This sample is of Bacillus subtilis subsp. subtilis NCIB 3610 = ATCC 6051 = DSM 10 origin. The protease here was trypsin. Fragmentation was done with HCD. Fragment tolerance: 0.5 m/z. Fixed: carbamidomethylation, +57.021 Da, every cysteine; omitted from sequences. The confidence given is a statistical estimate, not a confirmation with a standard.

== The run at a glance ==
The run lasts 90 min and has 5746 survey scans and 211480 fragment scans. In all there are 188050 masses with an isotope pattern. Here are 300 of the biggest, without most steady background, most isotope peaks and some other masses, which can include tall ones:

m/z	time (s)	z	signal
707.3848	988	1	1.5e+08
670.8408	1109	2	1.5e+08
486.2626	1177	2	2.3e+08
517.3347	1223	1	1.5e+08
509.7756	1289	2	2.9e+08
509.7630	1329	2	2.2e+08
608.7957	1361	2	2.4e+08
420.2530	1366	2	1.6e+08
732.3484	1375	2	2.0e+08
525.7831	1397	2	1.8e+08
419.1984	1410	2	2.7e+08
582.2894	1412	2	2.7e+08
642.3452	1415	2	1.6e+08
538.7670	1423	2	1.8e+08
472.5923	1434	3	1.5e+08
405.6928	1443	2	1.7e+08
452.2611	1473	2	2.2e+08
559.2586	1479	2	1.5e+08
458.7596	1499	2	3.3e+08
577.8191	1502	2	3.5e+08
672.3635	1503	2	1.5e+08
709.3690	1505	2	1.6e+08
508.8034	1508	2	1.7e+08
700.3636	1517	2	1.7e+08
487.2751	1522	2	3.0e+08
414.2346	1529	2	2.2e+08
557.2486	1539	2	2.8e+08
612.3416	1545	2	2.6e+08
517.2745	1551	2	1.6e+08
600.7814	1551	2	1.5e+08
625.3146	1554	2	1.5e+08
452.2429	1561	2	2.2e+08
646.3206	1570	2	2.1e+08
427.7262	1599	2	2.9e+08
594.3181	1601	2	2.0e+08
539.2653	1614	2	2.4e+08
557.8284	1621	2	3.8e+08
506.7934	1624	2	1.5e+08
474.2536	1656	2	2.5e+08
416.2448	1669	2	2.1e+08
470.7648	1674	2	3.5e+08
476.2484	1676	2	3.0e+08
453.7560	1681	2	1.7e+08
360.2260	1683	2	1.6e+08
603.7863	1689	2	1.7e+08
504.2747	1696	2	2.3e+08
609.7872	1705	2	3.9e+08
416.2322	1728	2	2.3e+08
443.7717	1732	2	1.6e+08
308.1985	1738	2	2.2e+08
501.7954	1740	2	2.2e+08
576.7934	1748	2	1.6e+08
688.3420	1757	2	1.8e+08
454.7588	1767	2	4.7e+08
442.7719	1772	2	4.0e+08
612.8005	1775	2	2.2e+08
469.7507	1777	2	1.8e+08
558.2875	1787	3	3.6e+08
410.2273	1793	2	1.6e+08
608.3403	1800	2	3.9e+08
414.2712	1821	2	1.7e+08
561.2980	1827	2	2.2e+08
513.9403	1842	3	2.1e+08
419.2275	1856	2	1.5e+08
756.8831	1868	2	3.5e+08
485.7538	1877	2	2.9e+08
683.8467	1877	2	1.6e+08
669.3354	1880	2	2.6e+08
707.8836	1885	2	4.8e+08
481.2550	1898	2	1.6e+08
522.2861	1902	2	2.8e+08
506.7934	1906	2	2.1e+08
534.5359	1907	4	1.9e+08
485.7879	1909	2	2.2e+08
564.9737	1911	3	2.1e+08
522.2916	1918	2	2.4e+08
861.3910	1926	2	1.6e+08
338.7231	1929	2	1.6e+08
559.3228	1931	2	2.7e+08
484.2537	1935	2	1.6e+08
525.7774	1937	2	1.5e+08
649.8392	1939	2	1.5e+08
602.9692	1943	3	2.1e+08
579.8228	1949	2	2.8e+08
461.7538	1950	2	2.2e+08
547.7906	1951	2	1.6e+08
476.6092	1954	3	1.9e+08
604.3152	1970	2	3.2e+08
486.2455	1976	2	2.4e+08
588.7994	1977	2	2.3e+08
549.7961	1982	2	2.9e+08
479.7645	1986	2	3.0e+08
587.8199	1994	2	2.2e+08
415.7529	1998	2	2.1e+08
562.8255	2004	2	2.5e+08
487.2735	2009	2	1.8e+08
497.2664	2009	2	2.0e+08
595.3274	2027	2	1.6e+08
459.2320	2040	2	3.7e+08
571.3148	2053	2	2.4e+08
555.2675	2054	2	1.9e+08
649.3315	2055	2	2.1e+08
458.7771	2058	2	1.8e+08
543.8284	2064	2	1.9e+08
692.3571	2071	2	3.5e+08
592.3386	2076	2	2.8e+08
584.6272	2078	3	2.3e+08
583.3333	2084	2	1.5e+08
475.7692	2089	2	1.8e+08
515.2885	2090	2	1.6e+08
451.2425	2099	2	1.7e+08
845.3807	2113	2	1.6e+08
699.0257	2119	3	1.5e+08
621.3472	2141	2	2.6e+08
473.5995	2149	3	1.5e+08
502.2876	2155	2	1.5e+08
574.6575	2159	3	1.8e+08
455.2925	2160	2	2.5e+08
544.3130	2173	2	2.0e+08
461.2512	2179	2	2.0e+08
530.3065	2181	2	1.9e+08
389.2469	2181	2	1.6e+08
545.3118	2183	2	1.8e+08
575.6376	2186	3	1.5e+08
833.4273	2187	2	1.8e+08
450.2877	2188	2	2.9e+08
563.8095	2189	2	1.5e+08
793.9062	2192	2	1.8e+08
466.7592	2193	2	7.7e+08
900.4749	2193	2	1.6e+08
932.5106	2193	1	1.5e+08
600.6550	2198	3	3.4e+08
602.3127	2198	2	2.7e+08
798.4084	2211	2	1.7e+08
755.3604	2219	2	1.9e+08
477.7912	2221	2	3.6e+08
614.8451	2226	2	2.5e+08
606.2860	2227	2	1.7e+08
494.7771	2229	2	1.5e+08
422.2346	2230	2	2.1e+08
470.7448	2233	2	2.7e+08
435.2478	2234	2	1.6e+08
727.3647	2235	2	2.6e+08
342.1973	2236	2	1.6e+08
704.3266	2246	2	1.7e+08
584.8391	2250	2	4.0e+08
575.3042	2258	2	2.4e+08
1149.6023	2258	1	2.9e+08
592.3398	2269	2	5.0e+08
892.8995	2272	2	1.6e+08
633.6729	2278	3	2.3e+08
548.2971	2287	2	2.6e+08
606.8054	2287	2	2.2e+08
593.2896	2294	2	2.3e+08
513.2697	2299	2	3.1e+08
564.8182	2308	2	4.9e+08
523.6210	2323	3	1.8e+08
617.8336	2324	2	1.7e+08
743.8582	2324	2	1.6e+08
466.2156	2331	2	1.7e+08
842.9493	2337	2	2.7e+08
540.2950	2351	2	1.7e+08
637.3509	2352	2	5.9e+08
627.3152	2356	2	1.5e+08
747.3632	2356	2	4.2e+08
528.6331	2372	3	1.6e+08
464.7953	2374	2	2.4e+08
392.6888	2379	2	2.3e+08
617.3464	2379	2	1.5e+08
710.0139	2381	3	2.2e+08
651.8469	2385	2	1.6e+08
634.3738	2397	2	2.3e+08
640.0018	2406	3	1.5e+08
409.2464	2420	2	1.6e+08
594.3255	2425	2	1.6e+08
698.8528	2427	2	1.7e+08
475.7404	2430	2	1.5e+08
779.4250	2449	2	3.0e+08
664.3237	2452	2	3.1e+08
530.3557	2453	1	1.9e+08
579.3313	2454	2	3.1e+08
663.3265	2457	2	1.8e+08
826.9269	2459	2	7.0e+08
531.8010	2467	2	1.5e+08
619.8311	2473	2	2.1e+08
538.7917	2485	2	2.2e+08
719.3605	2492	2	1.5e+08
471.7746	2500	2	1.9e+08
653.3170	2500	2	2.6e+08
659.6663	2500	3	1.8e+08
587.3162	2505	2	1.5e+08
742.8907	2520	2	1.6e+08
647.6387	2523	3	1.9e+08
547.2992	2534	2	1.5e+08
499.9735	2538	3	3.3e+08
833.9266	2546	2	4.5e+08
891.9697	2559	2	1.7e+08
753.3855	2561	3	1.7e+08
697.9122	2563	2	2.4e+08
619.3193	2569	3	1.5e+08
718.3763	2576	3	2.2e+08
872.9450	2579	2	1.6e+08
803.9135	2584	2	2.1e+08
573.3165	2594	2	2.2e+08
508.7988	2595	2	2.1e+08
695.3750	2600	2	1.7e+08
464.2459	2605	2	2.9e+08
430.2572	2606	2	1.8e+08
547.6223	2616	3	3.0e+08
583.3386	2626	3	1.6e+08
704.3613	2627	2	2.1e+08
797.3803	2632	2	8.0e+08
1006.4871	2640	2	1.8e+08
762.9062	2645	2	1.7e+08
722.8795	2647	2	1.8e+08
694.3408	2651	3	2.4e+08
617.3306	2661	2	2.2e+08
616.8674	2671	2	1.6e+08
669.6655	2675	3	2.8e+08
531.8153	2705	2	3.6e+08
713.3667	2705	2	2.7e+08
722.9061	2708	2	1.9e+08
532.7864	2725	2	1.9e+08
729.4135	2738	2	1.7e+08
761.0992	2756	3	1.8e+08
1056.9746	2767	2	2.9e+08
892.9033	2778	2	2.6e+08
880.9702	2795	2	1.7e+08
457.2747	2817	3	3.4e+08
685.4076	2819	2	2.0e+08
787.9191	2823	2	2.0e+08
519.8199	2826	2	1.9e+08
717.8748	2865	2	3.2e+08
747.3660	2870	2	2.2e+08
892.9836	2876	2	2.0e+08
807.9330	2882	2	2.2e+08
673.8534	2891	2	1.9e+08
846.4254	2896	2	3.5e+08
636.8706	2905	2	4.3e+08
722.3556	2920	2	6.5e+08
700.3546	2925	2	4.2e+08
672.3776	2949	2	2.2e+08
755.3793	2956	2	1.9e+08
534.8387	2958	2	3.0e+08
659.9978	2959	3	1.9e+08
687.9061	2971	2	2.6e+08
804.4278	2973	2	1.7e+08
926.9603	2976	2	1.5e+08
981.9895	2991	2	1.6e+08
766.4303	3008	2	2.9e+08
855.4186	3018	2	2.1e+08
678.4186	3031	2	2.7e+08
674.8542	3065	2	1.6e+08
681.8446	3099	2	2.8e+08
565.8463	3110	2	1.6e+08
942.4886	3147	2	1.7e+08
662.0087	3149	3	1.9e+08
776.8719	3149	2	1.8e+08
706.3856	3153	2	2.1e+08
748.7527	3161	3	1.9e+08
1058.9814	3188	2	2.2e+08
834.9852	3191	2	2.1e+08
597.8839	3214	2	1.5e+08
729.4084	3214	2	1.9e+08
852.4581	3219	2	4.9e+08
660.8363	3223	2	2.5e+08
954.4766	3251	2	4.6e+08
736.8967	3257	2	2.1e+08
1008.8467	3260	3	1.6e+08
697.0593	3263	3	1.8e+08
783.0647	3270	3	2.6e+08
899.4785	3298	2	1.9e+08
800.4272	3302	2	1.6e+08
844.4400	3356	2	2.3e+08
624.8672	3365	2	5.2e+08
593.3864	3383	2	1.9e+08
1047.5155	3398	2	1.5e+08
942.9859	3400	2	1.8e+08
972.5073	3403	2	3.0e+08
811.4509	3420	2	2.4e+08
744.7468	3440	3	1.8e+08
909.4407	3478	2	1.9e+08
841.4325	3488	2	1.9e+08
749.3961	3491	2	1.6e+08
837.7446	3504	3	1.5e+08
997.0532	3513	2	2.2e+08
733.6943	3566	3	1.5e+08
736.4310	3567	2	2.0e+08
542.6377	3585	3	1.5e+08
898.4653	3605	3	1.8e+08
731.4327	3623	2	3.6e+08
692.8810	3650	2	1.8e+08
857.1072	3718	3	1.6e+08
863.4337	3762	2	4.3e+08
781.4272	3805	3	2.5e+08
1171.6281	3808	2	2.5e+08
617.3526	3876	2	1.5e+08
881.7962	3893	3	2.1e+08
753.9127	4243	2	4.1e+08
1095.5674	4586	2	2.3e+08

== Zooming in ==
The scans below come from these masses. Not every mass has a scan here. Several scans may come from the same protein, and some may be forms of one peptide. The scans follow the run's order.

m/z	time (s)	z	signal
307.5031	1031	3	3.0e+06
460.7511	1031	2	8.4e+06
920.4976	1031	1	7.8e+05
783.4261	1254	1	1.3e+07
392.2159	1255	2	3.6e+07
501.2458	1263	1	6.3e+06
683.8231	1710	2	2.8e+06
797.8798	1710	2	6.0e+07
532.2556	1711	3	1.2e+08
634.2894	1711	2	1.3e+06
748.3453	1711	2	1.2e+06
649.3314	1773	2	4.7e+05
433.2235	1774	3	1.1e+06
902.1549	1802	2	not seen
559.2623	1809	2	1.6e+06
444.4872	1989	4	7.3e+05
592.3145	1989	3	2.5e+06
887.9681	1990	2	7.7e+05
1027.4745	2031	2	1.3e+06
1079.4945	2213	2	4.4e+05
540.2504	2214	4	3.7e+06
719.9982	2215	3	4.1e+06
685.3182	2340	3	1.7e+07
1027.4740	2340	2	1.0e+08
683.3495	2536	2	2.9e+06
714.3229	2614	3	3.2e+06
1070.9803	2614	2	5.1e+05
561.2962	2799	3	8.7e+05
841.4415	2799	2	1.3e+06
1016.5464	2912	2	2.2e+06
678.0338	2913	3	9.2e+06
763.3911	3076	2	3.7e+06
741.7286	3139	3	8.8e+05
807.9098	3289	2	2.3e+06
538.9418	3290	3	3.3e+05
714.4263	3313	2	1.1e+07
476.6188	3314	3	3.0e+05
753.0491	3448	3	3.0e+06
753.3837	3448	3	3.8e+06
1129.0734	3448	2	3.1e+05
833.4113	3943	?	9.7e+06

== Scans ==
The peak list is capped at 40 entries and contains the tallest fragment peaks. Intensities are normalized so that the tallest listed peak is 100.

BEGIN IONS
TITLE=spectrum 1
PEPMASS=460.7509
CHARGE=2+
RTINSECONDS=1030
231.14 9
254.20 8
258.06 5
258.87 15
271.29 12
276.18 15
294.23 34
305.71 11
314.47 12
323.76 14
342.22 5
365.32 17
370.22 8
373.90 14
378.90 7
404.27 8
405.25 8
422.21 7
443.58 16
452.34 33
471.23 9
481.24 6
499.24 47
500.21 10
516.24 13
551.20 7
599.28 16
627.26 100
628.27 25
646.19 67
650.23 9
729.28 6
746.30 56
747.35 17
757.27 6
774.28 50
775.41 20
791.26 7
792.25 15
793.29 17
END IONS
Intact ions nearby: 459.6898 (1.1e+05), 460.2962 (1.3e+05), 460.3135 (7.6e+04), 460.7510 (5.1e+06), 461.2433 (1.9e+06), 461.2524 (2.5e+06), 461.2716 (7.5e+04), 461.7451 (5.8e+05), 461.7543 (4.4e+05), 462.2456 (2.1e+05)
Explained peaks: 294.23 y2+, 422.21 y3+, 551.20 y4+, 650.23 y5+, 271.29 b3+, 370.22 b4+, 499.24 b5+, 627.26 b6+, 774.28 b7+, 254.20 b3-NH3+, 481.24 b5-H2O+, 757.27 b7-NH3+, 342.22 a4+, 276.18 y2-H2O+ or y4++, 500.21 b5+ M+1, 628.27 b6+ M+1, 775.41 b7+ M+1
Candidate sequences: {"GGRVEQFK": "confident, 99%"}

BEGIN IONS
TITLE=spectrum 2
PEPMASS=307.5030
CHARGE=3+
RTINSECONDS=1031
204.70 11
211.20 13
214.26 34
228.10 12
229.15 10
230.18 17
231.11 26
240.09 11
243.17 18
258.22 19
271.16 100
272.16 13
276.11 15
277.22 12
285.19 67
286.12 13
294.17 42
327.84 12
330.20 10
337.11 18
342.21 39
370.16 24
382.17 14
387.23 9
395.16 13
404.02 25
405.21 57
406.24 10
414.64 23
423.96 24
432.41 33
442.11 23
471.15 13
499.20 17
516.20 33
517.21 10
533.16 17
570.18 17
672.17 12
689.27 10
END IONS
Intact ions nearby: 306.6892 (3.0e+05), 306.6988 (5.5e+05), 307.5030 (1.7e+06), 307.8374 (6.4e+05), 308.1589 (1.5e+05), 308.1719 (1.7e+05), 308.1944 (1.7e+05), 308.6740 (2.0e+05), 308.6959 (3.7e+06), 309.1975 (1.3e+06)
Same neutral mass as scan 1, in a different charge state and at about the same time. The peaks in common include scan 1's b3+, b4+, b5+ and y2+.
Explained peaks: 294.17 y2+, 432.41 y7++, 271.16 b3+, 370.16 b4+, 499.20 b5+, 243.17 a3+, 276.11 y4++ or y2-H2O+
Candidate sequences: {"GGRVEQFK": "confident, 99%"}

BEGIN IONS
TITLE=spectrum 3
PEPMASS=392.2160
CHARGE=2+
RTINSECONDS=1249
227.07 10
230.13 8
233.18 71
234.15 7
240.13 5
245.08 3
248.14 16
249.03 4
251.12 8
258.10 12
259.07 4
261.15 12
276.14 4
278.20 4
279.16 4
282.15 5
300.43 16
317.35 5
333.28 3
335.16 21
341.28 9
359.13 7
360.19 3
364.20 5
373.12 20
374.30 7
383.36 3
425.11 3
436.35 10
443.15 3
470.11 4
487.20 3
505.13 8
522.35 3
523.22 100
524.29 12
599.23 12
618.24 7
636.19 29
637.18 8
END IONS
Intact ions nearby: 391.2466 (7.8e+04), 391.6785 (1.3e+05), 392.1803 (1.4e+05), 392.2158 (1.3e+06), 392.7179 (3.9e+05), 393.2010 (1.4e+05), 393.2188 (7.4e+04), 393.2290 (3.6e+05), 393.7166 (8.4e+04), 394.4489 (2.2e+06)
Explained peaks: 248.14 y2+, 335.16 y3+, 436.35 y4+, 523.22 y5+, 636.19 y6+, 261.15 b2+, 230.13 y2-H2O+, 618.24 y6-H2O+, 233.18 a2+, 524.29 y5+ M+1, 637.18 y6+ M+1
Candidate sequences: {"FLSTSTK": "confident, 99%"}

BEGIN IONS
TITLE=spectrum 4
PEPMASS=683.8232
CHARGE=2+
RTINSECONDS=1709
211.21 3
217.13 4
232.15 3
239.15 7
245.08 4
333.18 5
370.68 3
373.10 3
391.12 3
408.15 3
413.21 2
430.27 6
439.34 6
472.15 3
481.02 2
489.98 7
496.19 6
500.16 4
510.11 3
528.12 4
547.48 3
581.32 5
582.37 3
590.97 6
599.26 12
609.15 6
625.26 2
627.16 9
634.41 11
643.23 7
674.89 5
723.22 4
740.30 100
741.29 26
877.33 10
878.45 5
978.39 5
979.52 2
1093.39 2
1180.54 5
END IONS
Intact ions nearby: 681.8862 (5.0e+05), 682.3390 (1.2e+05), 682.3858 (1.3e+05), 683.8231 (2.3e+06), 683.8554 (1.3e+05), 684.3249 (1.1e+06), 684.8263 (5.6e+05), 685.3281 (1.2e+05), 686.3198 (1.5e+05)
Explained peaks: 232.15 y2+, 333.18 y3+, 496.19 y4+, 643.23 y5+, 740.30 y6+, 370.68 y6++, 877.33 y7+, 439.34 y7++, 978.39 y8+, 1093.39 y9+, 1180.54 y10+, 634.41 y11++, 627.16 b6+, 723.22 y6-NH3+, 472.15 b5-H2O+, 609.15 b6-H2O+, 599.26 a6+, 674.89 p-H2O++, 741.29 y6+ M+1, 878.45 y7+ M+1, 979.52 y8+ M+1
Candidate sequences: {"VSSDTHPFYTGR": "confident, 99%"}

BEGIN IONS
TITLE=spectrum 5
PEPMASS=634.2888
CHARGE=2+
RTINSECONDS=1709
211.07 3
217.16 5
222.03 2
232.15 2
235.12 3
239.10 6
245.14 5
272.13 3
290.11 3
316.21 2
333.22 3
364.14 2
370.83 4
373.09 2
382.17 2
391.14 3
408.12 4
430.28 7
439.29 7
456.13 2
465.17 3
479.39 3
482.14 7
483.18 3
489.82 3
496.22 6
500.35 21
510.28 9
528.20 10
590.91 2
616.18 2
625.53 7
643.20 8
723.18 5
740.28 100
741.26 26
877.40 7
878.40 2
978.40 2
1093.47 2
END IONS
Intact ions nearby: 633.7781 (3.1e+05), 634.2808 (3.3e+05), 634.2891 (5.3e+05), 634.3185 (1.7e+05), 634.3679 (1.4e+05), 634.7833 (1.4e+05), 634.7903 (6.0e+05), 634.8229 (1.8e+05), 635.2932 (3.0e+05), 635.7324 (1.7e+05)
Against scan 4, the neutral mass is about 99.07 Da lighter. The two peak together, so the shorter may have broken off the longer in the ion source. Recurring here: scan 4's y2+, y3+, y4+, y6+, y6++, y7+ and y7++. Shifted by that mass: scan 4's b6+ to 528.20 (b5+ here).
Explained peaks: 232.15 y2+, 333.22 y3+, 496.22 y4+, 740.28 y6+, 370.83 y6++, 877.40 y7+, 439.29 y7++, 489.82 y8++, 290.11 b3+, 391.14 b4+, 528.20 b5+, 316.21 y3-NH3+, 272.13 b3-H2O+, 373.09 b4-H2O+, 510.28 b5-H2O+, 741.26 y6+ M+1, 878.40 y7+ M+1
Candidate sequences: {"SSDTHPFYTGR": "confident, 99%"}

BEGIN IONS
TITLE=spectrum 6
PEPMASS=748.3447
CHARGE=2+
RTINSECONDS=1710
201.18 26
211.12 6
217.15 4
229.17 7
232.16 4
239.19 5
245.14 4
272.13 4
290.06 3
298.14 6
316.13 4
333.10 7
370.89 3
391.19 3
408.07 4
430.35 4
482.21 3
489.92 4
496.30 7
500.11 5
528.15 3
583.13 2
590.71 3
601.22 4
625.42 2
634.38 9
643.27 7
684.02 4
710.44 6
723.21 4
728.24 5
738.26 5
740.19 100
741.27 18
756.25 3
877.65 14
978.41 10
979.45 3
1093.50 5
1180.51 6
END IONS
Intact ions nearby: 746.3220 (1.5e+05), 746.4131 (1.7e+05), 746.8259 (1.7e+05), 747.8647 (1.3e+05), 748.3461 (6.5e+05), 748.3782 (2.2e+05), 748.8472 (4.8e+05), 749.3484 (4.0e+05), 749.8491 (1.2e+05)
Against scan 4, the neutral mass is about 129.04 Da heavier. The two peak together, so the shorter may have broken off the longer in the ion source. The peaks in common include that scan's y5+, y6+, y6++, y7+, y8+, y9+, y10+ and y11++. Shifted by that mass: that scan's b6+ to 756.25 (b7+ here).
Explained peaks: 232.16 y2+, 333.10 y3+, 496.30 y4+, 643.27 y5+, 740.19 y6+, 370.89 y6++, 877.65 y7+, 978.41 y8+, 1093.50 y9+, 1180.51 y10+, 590.71 y10++, 634.38 y11++, 684.02 y12++, 229.17 b2+, 756.25 b7+, 211.12 b2-H2O+, 298.14 b3-H2O+, 500.11 b5-H2O+, 601.22 b6-H2O+, 738.26 b7-H2O+, 201.18 a2+, 728.24 a7+, 741.27 y6+ M+1, 979.45 y8+ M+1
Candidate sequences: {"EVSSDTHPFYTGR": "confident, 99%"}

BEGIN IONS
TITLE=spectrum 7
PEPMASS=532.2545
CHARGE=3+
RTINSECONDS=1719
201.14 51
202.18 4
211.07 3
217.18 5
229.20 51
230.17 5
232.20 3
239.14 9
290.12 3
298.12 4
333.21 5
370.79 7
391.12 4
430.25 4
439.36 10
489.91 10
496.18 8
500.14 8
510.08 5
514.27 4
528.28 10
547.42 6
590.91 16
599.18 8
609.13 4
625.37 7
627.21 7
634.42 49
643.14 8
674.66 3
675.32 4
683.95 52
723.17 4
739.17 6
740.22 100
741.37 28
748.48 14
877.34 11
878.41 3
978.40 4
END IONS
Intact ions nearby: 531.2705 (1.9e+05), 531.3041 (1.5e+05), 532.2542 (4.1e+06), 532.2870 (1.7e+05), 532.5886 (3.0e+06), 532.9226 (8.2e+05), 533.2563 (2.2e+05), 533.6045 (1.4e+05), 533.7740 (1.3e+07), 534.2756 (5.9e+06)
Compared with scan 6, the neutral mass is about 99.07 Da heavier. The two peak together, so the shorter may have broken off the longer in the ion source. Shared peaks include scan 6's y5+, y6+, y6++, y7+, y8+, y10++, y11++ and y12++.
Explained peaks: 232.20 y2+, 333.21 y3+, 496.18 y4+, 643.14 y5+, 740.22 y6+, 370.79 y6++, 877.34 y7+, 439.36 y7++, 978.40 y8+, 489.91 y8++, 547.42 y9++, 590.91 y10++, 634.42 y11++, 683.95 y12++, 748.48 y13++, 229.20 b2+, 430.25 y7-H2O++, 211.07 b2-H2O+, 599.18 b6-H2O+, 201.14 a2+, 741.37 y6+ M+1, 878.41 y7+ M+1
Candidate sequences: {"VEVSSDTHPFYTGR": "confident, 99%"}

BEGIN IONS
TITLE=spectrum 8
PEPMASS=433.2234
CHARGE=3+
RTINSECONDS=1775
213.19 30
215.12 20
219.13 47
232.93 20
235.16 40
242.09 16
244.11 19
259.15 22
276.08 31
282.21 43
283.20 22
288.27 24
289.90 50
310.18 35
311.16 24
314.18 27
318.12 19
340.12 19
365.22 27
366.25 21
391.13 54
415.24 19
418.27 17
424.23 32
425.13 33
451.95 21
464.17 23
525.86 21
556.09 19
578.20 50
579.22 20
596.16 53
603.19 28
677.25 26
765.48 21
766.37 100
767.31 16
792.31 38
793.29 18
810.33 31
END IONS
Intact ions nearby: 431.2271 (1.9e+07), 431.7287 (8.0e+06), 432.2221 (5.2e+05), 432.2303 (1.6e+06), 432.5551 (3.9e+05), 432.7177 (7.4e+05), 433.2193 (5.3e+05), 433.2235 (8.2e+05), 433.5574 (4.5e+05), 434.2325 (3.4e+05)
Explained peaks: 596.16 y5+, 810.33 y7+, 213.19 b2+, 603.19 b5+, 464.17 y4-H2O+
Candidate sequences: {"VIFQDVNSGYR": "confident, 98%"}

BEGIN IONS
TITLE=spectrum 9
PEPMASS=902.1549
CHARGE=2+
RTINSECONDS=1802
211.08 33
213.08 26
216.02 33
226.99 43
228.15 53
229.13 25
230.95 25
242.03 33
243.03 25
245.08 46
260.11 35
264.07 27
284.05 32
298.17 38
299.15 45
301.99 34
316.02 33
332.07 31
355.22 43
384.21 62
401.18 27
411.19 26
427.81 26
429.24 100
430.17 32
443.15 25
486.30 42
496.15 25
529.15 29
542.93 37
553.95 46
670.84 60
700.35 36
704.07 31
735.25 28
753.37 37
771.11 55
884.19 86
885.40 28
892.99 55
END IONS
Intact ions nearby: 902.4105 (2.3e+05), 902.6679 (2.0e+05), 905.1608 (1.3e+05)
Explained peaks: none
Candidate sequences: unknown

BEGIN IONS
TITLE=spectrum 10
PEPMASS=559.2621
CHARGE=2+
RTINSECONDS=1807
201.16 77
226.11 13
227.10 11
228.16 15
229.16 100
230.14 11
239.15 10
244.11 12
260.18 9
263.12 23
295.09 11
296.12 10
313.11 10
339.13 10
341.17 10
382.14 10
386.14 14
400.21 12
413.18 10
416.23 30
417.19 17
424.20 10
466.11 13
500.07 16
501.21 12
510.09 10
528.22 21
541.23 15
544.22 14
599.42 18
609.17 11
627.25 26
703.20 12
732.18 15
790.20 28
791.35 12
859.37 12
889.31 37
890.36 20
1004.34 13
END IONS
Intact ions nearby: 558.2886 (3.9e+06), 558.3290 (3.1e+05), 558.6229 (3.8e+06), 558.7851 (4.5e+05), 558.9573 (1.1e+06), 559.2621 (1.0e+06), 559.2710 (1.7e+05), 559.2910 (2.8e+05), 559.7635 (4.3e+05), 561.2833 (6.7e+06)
Compared with scan 7, this peptide measures about 477.23 Da lighter. Recurring here: scan 7's b2+. Shifted by that mass: scan 7's y6+ to 263.12 (y2+ here), y7+ to 400.21 (y3+ here).
Explained peaks: 263.12 y2+, 400.21 y3+, 703.20 y6+, 790.20 y7+, 889.31 y8+, 229.16 b2+, 382.14 y3-H2O+, 201.16 a2+, 791.35 y7+ M+1, 890.36 y8+ M+1
Candidate sequences: {"VEVSSDTHPF": "confident, 99%"}

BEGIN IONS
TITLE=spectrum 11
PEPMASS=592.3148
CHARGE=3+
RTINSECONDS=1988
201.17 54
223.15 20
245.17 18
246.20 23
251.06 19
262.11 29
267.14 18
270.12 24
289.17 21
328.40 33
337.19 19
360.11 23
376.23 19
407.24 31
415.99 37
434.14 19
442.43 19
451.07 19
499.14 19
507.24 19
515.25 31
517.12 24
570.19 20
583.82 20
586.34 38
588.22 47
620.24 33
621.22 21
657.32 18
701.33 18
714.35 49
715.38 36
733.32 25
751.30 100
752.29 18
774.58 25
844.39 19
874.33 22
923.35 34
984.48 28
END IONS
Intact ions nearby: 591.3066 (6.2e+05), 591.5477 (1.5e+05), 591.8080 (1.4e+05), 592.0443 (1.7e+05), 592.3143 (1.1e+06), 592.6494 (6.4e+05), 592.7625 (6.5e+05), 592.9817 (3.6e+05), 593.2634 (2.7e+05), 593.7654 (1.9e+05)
Explained peaks: 246.20 y2+, 515.25 y5+, 586.34 y6+, 657.32 y7+, 714.35 y8+, 874.33 y9+, 267.14 b2+, 517.12 b4+, 588.22 b5+, 701.33 b6+, 415.99 b7++, 451.07 b8++, 499.14 b4-H2O+, 570.19 b5-H2O+
Candidate sequences: {"EHIHAIEACGAAGLVVK": "confident, 99%"}

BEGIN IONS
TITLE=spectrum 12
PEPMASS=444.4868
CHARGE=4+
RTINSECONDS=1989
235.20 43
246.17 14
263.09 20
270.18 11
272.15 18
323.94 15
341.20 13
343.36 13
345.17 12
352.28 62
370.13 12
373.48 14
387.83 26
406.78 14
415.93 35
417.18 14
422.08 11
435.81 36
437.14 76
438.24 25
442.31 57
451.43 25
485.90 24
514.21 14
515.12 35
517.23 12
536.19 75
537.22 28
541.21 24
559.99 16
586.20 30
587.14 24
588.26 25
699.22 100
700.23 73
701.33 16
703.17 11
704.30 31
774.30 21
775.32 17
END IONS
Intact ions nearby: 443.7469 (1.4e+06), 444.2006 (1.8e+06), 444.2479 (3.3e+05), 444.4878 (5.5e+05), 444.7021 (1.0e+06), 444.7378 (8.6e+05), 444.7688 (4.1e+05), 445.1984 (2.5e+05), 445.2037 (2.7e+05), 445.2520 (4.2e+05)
The same neutral mass as scan 11, at another charge and at about the same time. Recurring here: scan 11's b4+, b5+, b7++, b8++, y2+, y5+ and y6+.
Explained peaks: 246.17 y2+, 345.17 y3+, 515.12 y5+, 586.20 y6+, 517.23 b4+, 588.26 b5+, 415.93 b7++, 451.43 b8++, 559.99 b10++, 442.31 b8-H2O++, 352.28 a3+
Candidate sequences: {"EHIHAIEACGAAGLVVK": "confident, 99%"}

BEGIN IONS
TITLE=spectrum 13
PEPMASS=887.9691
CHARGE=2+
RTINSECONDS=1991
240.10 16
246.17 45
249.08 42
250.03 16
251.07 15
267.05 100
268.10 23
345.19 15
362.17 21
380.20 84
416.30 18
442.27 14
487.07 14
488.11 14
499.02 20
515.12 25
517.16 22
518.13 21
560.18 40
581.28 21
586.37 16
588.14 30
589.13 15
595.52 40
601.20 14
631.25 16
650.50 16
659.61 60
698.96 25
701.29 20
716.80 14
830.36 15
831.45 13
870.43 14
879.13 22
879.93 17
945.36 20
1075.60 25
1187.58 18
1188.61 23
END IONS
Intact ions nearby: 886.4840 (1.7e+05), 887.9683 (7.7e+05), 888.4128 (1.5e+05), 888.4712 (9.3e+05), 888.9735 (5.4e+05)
The same neutral mass as scan 11, at another charge and at about the same time. Shared peaks include that scan's b2+, b4+, b5+, b6+, y2+, y5+ and y6+.
Explained peaks: 246.17 y2+, 345.19 y3+, 515.12 y5+, 586.37 y6+, 945.36 y10+, 1187.58 y12+, 267.05 b2+, 380.20 b3+, 517.16 b4+, 588.14 b5+, 701.29 b6+, 830.36 b7+, 595.52 b11++, 659.61 b13++, 249.08 b2-H2O+, 362.17 b3-H2O+, 499.02 b4-H2O+, 560.18 a5+ or b10++, 879.13 p-H2O++, 589.13 b5+ M+1
Candidate sequences: {"EHIHAIEACGAAGLVVK": "confident, 99%"}

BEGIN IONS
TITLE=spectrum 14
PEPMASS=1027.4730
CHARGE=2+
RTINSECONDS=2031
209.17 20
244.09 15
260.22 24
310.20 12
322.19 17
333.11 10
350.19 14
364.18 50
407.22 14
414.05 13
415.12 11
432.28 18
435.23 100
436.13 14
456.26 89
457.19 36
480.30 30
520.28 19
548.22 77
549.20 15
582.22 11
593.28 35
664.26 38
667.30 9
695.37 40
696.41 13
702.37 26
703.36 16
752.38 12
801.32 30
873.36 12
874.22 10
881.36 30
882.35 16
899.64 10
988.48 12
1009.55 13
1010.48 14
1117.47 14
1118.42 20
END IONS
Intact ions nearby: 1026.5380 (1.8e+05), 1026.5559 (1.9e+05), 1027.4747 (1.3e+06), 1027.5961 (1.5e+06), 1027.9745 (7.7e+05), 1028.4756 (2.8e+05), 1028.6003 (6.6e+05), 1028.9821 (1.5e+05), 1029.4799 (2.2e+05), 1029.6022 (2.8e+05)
Explained peaks: 260.22 y2+, 456.26 y4+, 432.28 b4+, 702.37 y6-H2O+, 988.48 y9-H2O+, 1117.47 y10-H2O+, 414.05 b4-H2O+, 457.19 y4+ M+1, 703.36 y6-H2O+ M+1
Candidate sequences: {"TSNETAEWEDGNTYPVIK": "tentative, 60%", "something else": "tentative, 40%"}

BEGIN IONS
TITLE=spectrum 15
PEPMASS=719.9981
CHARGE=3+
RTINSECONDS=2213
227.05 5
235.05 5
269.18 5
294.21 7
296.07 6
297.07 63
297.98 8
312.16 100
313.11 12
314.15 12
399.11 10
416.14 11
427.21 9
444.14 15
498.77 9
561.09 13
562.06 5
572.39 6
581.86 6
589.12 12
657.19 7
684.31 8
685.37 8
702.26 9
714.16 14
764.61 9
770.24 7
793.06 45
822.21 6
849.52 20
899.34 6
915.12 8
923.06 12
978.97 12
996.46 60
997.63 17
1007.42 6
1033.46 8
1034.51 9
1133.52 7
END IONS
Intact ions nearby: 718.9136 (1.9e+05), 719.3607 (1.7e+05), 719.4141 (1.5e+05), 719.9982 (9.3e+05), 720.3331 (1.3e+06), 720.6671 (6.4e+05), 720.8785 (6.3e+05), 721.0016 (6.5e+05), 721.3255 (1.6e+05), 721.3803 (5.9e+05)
Explained peaks: 312.16 y2+, 427.21 y3+, 657.19 y5+, 770.24 y6+, 899.34 y7+, 996.46 y8+, 498.77 y8++, 1133.52 y9+, 684.31 y11++, 764.61 y12++, 793.06 y13++, 849.52 y14++, 923.06 y15++, 314.15 b3+, 581.86 b10++, 294.21 y2-H2O+, 296.07 b3-H2O+, 297.07 b3-NH3+, 444.14 b4-NH3+, 1007.42 b9-H2O+, 714.16 p-H2O+++, 997.63 y8+ M+1
Candidate sequences: {"QGQFLGCSFHPELTEDHR": "confident, 99%"}

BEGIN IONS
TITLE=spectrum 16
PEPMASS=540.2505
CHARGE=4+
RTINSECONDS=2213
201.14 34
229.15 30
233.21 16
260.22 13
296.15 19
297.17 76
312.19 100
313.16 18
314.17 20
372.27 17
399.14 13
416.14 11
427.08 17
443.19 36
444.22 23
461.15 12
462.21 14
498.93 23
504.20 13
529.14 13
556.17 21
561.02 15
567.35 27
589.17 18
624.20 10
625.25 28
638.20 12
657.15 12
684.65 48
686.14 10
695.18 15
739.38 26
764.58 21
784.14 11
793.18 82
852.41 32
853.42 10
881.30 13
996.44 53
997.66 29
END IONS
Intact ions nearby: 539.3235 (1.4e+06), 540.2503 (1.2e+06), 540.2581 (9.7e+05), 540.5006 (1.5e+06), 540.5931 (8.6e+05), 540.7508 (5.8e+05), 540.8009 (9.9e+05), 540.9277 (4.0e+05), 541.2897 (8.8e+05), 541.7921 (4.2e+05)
Same neutral mass as scan 15, at another charge and at about the same time. Recurring here: that scan's b3+, y2+, y3+, y5+, y8+, y8++, y11++ and y12++.
Explained peaks: 312.19 y2+, 427.08 y3+, 556.17 y4+, 657.15 y5+, 996.44 y8+, 498.93 y8++, 567.35 y9++, 684.65 y11++, 764.58 y12++, 529.14 y13+++, 314.17 b3+, 461.15 b4+, 695.18 b12++, 296.15 b3-H2O+, 297.17 b3-NH3+, 443.19 b4-H2O+
Candidate sequences: {"QGQFLGCSFHPELTEDHR": "confident, 99%"}

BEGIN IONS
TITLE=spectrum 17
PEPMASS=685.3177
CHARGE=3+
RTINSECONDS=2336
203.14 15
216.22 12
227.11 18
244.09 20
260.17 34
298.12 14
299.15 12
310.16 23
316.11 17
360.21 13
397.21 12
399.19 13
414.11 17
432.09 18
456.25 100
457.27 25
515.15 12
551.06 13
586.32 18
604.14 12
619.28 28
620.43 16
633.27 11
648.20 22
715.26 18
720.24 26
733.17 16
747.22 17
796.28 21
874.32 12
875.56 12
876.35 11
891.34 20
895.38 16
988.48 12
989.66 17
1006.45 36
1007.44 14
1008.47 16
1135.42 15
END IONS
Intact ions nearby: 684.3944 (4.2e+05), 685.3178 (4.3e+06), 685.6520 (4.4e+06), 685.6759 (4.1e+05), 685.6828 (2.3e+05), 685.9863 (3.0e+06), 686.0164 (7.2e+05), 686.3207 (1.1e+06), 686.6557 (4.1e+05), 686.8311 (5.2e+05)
Explained peaks: 260.17 y2+, 456.25 y4+, 619.28 y5+, 310.16 y5++, 720.24 y6+, 1006.45 y9+, 1135.42 y10+, 432.09 b4+, 604.14 b6+, 733.17 b7+, 414.11 b4-H2O+, 515.15 b5-H2O+, 715.26 b7-H2O+, 891.34 y8+ or a8+, 457.27 y4+ M+1, 1007.44 y9+ M+1
Candidate sequences: {"TSNETAEWEDGNTYPVIK": "confident, 99%"}

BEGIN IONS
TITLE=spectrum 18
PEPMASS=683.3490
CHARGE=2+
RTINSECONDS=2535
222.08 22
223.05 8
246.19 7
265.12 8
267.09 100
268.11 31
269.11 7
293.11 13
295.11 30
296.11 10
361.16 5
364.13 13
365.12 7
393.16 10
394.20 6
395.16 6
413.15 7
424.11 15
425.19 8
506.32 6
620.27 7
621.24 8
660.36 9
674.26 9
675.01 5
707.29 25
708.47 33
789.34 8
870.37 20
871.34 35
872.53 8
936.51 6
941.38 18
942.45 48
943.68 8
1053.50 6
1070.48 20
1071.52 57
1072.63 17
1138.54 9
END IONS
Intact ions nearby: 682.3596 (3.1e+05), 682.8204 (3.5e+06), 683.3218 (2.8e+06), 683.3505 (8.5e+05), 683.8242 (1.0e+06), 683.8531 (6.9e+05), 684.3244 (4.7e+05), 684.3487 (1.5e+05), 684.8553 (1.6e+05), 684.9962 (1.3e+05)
Explained peaks: 361.16 y3+, 660.36 y6+, 789.34 y7+, 936.51 y8+, 1138.54 y10+, 413.15 b4-NH3+, 674.26 p-H2O++
Candidate sequences: {"QVDSFEADLTIK": "fairly confident, 90%"}

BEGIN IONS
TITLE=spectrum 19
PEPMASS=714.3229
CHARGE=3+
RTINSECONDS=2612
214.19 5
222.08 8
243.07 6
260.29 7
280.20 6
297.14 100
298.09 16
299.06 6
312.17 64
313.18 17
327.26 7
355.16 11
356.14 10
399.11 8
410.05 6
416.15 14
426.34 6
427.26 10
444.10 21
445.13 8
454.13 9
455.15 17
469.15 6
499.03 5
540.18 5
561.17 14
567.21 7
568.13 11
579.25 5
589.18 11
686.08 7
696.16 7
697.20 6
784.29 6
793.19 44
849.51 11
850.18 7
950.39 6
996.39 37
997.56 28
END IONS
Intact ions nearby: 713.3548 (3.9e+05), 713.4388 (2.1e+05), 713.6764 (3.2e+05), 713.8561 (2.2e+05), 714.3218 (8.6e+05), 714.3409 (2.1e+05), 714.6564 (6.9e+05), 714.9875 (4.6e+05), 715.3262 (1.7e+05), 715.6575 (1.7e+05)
Compared with scan 15, the neutral mass is about 17.03 Da lighter. The peaks in common include scan 15's y2+, y3+, y8+ and y8++. Shifted by that mass: scan 15's b3+ to 297.14.
Explained peaks: 312.17 y2+, 427.26 y3+, 214.19 y3++, 996.39 y8+, 499.03 y8++, 567.21 y9++, 297.14 b3+, 444.10 b4+, 280.20 b3-NH3+, 540.18 b5-NH3+, 416.15 a4+, 793.19 y13++ or b14++, 445.13 b4+ M+1, 997.56 y8+ M+1
Candidate sequences: {"[Gln->pyro-Glu]-QGQFLGCSFHPELTEDHR": "fairly confident, 90%"}

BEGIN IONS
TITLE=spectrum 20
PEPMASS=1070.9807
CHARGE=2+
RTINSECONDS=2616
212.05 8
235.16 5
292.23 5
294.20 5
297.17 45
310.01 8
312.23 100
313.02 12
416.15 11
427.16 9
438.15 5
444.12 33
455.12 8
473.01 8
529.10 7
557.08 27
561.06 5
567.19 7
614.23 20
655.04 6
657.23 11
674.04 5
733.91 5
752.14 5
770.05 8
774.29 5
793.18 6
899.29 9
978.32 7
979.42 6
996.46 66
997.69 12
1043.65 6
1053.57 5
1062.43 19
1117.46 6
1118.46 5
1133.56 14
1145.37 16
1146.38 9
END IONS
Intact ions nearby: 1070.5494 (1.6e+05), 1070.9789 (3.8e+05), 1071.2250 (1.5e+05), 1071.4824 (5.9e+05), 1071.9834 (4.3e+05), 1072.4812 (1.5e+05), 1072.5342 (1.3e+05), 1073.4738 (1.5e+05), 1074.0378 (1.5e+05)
The same neutral mass as scan 19, in a different charge state and at about the same time. The peaks in common include scan 19's b3+, b4+, y2+, y8+ and y9++.
Explained peaks: 312.23 y2+, 657.23 y5+, 899.29 y7+, 996.46 y8+, 1133.56 y9+, 567.19 y9++, 297.17 b3+, 444.12 b4+, 557.08 b5+, 614.23 b6+, 774.29 b7+, 1145.37 b10+, 294.20 y2-H2O+, 416.15 a4+, 529.10 a5+, 1117.46 a10+, 427.16 y3+ or b4-NH3+, 1146.38 b10+ M+1
Candidate sequences: {"[Gln->pyro-Glu]-QGQFLGCSFHPELTEDHR": "confident, 99%"}

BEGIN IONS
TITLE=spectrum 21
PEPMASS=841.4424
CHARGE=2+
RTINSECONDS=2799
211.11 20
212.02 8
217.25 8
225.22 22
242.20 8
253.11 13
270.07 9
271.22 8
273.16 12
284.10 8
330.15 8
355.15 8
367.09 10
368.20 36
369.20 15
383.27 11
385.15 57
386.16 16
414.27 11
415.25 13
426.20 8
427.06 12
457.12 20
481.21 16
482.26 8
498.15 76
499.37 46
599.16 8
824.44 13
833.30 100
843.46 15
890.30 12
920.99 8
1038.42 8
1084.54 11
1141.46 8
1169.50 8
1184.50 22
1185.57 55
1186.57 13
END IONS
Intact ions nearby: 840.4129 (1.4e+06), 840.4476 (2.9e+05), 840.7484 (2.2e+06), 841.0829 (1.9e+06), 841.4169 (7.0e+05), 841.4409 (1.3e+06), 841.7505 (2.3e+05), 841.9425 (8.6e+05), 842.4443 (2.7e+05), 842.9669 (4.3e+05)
Explained peaks: 385.15 y3+, 1184.50 y9+, 270.07 b2+, 383.27 b3+, 498.15 b4+, 599.16 b5+, 890.30 b7+, 367.09 y3-H2O+, 368.20 y3-NH3+, 253.11 b2-NH3+, 481.21 b4-NH3+, 242.20 a2+, 355.15 a3+, 833.30 p-NH3++, 386.16 y3+ M+1
Candidate sequences: {"RLIDTYQFMEPLR": "confident, 99%"}

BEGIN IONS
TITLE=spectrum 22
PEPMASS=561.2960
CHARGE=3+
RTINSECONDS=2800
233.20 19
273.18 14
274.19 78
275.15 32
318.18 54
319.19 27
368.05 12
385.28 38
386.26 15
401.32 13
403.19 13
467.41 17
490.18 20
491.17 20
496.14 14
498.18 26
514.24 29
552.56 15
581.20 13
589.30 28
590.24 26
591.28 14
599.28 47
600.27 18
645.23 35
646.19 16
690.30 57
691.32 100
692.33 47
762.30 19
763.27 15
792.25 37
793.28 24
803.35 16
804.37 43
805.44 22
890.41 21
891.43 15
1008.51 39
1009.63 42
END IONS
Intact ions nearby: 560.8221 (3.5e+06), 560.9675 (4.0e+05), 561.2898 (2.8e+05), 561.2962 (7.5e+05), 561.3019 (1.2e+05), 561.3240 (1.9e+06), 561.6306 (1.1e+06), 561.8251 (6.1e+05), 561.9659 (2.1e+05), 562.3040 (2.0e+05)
The same neutral mass as scan 21, at another charge and at about the same time. Shared peaks include that scan's b4+, b5+, b7+ and y3+.
Explained peaks: 385.28 y3+, 514.24 y4+, 645.23 y5+, 792.25 y6+, 498.18 b4+, 599.28 b5+, 762.30 b6+, 890.41 b7+, 496.14 y4-H2O+, 581.20 b5-H2O+, 600.27 b5+ M+1, 646.19 y5+ M+1, 793.28 y6+ M+1, 891.43 b7+ M+1
Candidate sequences: {"RLIDTYQFMEPLR": "confident, 99%"}

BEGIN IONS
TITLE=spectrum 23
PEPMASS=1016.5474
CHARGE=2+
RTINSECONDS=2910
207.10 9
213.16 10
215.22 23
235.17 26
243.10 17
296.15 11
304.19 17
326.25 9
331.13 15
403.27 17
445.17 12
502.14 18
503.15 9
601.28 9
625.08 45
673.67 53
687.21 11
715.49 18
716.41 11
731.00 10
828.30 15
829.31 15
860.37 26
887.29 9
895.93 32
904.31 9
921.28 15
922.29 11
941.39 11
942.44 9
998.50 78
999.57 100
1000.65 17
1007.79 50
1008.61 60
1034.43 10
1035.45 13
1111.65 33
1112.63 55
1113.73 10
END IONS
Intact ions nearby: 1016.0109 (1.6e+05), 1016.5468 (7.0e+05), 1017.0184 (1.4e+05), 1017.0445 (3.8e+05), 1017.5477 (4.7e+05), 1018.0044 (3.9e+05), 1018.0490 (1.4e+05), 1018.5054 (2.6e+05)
Explained peaks: 304.19 y2+, 403.27 y3+, 502.14 y4+, 601.28 y5+, 715.49 y6+, 828.30 y7+, 941.39 y8+, 998.50 y9+, 1111.65 y10+, 625.08 y11++, 673.67 y12++, 895.93 y17++, 243.10 b2+, 687.21 b7+, 921.28 b9+, 1034.43 b10+, 296.15 b3-H2O+, 904.31 b9-NH3+, 215.22 a2+, 1007.79 p-H2O++, 716.41 y6+ M+1, 922.29 b9+ M+1
Candidate sequences: {"EIAGSDNPHLGLLNVVVER": "confident, 99%"}

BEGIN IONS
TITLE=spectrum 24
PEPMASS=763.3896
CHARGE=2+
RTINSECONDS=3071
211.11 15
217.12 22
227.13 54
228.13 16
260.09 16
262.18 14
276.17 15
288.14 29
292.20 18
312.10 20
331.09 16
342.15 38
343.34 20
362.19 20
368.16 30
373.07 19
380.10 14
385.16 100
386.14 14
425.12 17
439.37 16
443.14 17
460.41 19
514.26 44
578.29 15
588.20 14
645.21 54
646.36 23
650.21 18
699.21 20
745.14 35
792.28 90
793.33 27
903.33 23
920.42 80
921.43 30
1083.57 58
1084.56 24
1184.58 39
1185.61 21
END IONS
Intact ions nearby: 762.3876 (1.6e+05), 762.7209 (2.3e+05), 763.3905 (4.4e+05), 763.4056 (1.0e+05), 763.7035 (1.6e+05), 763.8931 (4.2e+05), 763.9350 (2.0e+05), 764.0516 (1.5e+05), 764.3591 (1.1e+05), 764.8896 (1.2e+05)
Against scan 22, the neutral mass is about 156.10 Da lighter. The peaks in common include that scan's y3+, y4+, y5+ and y6+. Shifted by that mass: scan 22's b4+ to 342.15 (b3+ here), b5+ to 443.14 (b4+ here).
Explained peaks: 288.14 y2+, 385.16 y3+, 514.26 y4+, 645.21 y5+, 792.28 y6+, 920.42 y7+, 1083.57 y8+, 1184.58 y9+, 650.21 y10++, 227.13 b2+, 342.15 b3+, 443.14 b4+, 368.16 y3-NH3+, 903.33 y7-NH3+, 425.12 b4-H2O+, 588.20 b5-H2O+, 578.29 a5+, 386.14 y3+ M+1, 646.36 y5+ M+1, 793.33 y6+ M+1, 921.43 y7+ M+1, 1084.56 y8+ M+1, 1185.61 y9+ M+1
Candidate sequences: {"LIDTYQFMEPLR": "confident, 99%"}

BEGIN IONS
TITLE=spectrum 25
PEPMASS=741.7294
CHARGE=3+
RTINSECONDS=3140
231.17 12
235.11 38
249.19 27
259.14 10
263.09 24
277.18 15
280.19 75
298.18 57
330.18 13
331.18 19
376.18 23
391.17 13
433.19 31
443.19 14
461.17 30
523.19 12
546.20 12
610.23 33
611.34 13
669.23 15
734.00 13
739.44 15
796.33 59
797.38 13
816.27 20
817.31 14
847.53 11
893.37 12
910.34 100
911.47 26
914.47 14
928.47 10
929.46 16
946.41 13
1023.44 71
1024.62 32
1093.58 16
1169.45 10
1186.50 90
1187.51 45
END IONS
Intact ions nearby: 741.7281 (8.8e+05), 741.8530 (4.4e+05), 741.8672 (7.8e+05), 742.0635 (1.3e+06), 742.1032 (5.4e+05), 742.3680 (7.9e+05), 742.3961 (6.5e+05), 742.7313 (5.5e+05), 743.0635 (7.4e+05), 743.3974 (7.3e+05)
Explained peaks: 331.18 y3+, 277.18 b2+, 259.14 b2-H2O+, 330.18 b3-H2O+, 249.19 a2+, 391.17 a4+
Candidate sequences: {"EFAAQGKPMFGTCAGLIILAK": "tentative, 60%", "something else": "tentative, 40%"}

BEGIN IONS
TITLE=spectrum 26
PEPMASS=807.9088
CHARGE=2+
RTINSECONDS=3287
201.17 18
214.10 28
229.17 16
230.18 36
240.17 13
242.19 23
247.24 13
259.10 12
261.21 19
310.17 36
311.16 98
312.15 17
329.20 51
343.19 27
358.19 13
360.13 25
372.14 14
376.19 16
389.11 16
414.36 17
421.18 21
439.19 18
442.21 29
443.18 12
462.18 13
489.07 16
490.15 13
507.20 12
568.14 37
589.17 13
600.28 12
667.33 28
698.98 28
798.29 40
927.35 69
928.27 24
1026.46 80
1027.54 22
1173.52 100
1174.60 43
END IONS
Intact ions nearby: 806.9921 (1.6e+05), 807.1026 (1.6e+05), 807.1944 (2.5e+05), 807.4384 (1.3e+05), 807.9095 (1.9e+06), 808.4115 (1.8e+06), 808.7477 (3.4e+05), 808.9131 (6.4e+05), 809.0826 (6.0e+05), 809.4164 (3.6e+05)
Explained peaks: 310.17 y2+, 439.19 y3+, 568.14 y4+, 667.33 y5+, 798.29 y6+, 927.35 y7+, 1026.46 y8+, 1173.52 y9+, 201.17 b2+, 329.20 b3+, 442.21 b4+, 589.17 b5+, 421.18 y3-H2O+, 698.98 y11-H2O++, 311.16 b3-H2O+, 928.27 y7+ M+1, 1027.54 y8+ M+1, 1174.60 y9+ M+1
Candidate sequences: {"VTQLFVEMVEEYK": "confident, 99%"}

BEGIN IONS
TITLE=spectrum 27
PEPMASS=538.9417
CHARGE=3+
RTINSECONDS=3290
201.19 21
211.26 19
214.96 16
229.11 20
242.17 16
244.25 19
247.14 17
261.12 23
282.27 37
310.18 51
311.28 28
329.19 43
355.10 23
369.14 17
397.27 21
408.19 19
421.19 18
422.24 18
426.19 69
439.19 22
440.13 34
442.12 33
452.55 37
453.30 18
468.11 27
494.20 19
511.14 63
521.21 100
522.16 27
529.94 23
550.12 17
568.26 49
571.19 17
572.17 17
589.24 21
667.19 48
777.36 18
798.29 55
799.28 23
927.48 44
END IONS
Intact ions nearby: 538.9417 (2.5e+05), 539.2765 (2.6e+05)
The same neutral mass as scan 26, at another charge and at about the same time. Shared peaks include that scan's b4+, b5+, y2+, y3+, y4+, y5+, y6+ and y7+.
Explained peaks: 310.18 y2+, 439.19 y3+, 568.26 y4+, 667.19 y5+, 798.29 y6+, 927.48 y7+, 201.19 b2+, 329.19 b3+, 442.12 b4+, 589.24 b5+, 421.19 y3-H2O+, 799.28 y6+ M+1
Candidate sequences: {"VTQLFVEMVEEYK": "confident, 99%"}

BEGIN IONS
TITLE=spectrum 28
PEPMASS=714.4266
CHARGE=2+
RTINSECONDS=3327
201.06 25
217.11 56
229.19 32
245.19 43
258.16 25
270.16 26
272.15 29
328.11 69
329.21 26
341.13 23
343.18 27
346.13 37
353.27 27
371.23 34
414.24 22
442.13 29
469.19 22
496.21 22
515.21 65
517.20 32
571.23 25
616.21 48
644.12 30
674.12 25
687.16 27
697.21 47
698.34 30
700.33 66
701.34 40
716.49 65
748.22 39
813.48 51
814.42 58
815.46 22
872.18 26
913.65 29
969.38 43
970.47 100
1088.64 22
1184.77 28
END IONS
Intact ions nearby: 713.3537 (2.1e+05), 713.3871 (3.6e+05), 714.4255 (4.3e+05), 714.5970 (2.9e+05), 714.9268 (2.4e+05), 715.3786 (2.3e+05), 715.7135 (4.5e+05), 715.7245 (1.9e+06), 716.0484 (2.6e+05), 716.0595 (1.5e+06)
Explained peaks: 700.33 y7+, 813.48 y8+, 969.38 y10+, 245.19 b2+, 346.13 b3+, 328.11 b3-H2O+, 217.11 a2+
Candidate sequences: {"MLTIGVLGLQGAVR": "fairly confident, 85%", "something else": "doubtful, 15%"}

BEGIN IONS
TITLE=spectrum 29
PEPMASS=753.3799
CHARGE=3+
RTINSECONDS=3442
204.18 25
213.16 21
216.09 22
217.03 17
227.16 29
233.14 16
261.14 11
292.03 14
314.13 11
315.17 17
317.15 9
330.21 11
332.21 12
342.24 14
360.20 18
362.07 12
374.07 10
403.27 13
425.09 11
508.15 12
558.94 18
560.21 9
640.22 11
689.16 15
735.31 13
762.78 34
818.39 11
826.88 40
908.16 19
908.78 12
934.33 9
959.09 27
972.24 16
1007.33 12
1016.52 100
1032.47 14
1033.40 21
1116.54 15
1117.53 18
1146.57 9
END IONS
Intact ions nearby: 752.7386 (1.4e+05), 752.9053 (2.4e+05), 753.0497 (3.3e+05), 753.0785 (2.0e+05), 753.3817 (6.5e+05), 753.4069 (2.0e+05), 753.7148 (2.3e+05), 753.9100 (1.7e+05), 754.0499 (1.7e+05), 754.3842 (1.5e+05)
Relative to scan 24, the neutral mass is about 732.35 Da heavier. Recurring here: scan 24's b2+ and b3+. Moved by the same mass, divided by the ion's charge: that scan's y10++ to 1016.52 (y17++ here).
Explained peaks: 204.18 y2+, 332.21 y3+, 403.27 y4+, 735.31 y7+, 826.88 y14++, 908.78 y15++, 959.09 y16++, 1016.52 y17++, 227.16 b2+, 342.24 b3+, 315.17 y3-NH3+, 314.13 y3-H2O+ or a3+, 762.78 y13++ or b12++
Candidate sequences: {"LIDTYQFM[Oxidation]EPLRNFAAQGK": "fairly confident, 95%"}

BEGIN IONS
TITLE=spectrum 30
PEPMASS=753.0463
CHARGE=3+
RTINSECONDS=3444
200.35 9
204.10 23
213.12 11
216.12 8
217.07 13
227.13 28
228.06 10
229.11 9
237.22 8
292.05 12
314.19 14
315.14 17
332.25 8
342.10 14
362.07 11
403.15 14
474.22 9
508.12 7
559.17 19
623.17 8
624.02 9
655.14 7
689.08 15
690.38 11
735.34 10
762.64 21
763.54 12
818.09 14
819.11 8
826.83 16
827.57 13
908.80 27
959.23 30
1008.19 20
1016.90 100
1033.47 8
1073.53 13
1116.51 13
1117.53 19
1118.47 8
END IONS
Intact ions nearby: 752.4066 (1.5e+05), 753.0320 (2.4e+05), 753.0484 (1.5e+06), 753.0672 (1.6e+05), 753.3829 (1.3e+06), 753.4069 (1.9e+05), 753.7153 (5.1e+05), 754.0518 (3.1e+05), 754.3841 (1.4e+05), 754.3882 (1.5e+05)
Compared with scan 24, this peptide measures about 731.35 Da heavier. The peaks in common include scan 24's b2+ and b3+. Shifted by that mass: that scan's y3+ to 1116.51 (y10+ here).
Explained peaks: 204.10 y2+, 332.25 y3+, 403.15 y4+, 474.22 y5+, 1116.51 y10+, 559.17 y10++, 623.17 y11++, 689.08 y12++, 762.64 y13++, 826.83 y14++, 227.13 b2+, 342.10 b3+, 315.14 y3-NH3+, 314.19 a3+ or y3-H2O+
Candidate sequences: {"LIDTYQFMEPLREFAAQGK": "fairly confident, 90%"}

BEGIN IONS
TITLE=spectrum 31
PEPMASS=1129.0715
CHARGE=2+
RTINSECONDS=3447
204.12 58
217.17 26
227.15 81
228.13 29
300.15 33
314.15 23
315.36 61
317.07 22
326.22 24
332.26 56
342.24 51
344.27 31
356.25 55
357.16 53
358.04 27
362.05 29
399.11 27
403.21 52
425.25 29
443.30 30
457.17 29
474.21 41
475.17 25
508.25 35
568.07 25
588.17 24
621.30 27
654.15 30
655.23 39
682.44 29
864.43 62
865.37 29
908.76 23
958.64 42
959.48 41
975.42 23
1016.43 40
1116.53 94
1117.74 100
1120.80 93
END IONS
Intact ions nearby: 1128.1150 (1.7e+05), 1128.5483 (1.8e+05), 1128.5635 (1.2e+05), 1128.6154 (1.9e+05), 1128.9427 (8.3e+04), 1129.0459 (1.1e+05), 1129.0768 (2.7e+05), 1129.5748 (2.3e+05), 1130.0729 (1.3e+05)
Same neutral mass as scan 30, at another charge and at about the same time. The peaks in common include that scan's b2+, b3+, y2+, y3+, y4+, y5+ and y10+.
Explained peaks: 204.12 y2+, 332.26 y3+, 403.21 y4+, 474.21 y5+, 621.30 y6+, 1116.53 y10+, 958.64 y16++, 1016.43 y17++, 227.15 b2+, 342.24 b3+, 443.30 b4+, 457.17 y5-NH3+, 425.25 b4-H2O+, 588.17 b5-H2O+, 864.43 b7-NH3+, 314.15 a3+ or y3-H2O+, 865.37 b7-NH3+ M+1
Candidate sequences: {"LIDTYQFMEPLREFAAQGK": "confident, 99%"}

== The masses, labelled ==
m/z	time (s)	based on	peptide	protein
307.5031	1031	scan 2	GGRVEQFK	rpmE2
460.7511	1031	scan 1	GGRVEQFK	rpmE2
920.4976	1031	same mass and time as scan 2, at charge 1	GGRVEQFK	rpmE2
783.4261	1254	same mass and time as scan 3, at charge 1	FLSTSTK	rpmE2
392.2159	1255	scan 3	FLSTSTK	rpmE2
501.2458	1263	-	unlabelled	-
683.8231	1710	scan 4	VSSDTHPFYTGR	rpmE2
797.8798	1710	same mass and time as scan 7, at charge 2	VEVSSDTHPFYTGR	rpmE2
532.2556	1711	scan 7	VEVSSDTHPFYTGR	rpmE2
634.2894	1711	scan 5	SSDTHPFYTGR	rpmE2
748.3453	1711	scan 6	EVSSDTHPFYTGR	rpmE2
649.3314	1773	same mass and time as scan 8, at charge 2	VIFQDVNSGYR	rpmE2
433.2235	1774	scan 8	VIFQDVNSGYR	rpmE2
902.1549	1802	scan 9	unlabelled	-
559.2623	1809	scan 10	VEVSSDTHPF	rpmE2
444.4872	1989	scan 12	EHIHAIEACGAAGLVVK	pdxT
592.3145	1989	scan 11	EHIHAIEACGAAGLVVK	pdxT
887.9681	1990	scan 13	EHIHAIEACGAAGLVVK	pdxT
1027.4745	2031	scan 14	TSNETAEWEDGNTYPVIK (uncertain)	rpmE2, if the peptide is right
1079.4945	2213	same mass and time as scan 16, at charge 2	QGQFLGCSFHPELTEDHR	pdxT
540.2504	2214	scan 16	QGQFLGCSFHPELTEDHR	pdxT
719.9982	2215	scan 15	QGQFLGCSFHPELTEDHR	pdxT
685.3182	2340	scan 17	TSNETAEWEDGNTYPVIK	rpmE2
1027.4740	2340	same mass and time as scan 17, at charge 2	TSNETAEWEDGNTYPVIK	rpmE2
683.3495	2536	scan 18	QVDSFEADLTIK	pdxT
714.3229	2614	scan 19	[Gln->pyro-Glu]-QGQFLGCSFHPELTEDHR	pdxT
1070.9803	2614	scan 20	[Gln->pyro-Glu]-QGQFLGCSFHPELTEDHR	pdxT
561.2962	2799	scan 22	RLIDTYQFMEPLR	pdxT
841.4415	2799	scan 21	RLIDTYQFMEPLR	pdxT
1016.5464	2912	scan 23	EIAGSDNPHLGLLNVVVER	pdxT
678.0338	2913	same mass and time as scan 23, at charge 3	EIAGSDNPHLGLLNVVVER	pdxT
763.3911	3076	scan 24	LIDTYQFMEPLR	pdxT
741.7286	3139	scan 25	EFAAQGKPMFGTCAGLIILAK (uncertain)	pdxT, if the peptide is right
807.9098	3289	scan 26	VTQLFVEMVEEYK	pdxT
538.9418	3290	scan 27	VTQLFVEMVEEYK	pdxT
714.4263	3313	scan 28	MLTIGVLGLQGAVR	pdxT
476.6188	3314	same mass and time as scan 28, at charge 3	MLTIGVLGLQGAVR	pdxT
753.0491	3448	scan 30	LIDTYQFMEPLREFAAQGK	pdxT
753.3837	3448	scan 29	LIDTYQFM[Oxidation]EPLRNFAAQGK	a variant or close relative of pdxT
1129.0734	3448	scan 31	LIDTYQFMEPLREFAAQGK	pdxT
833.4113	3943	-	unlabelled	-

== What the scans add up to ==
- Scans 1, 2, 3, 4, 5, 6, 7, 8, 10 and 17: 9 peptides of Large ribosomal subunit protein bL31B (rpmE2, O34967). These scans cover residues 12-61 and 68-75 of its 82 residues. Scan 14 may belong here too.
- Scans 11, 12, 13, 15, 16, 18, 19, 20, 21, 22, 23, 24, 26, 27, 28, 29, 30 and 31: 10 peptides of Pyridoxal 5'-phosphate synthase subunit PdxT (pdxT, P37528) or of its close relatives. Scan 25 may belong here too.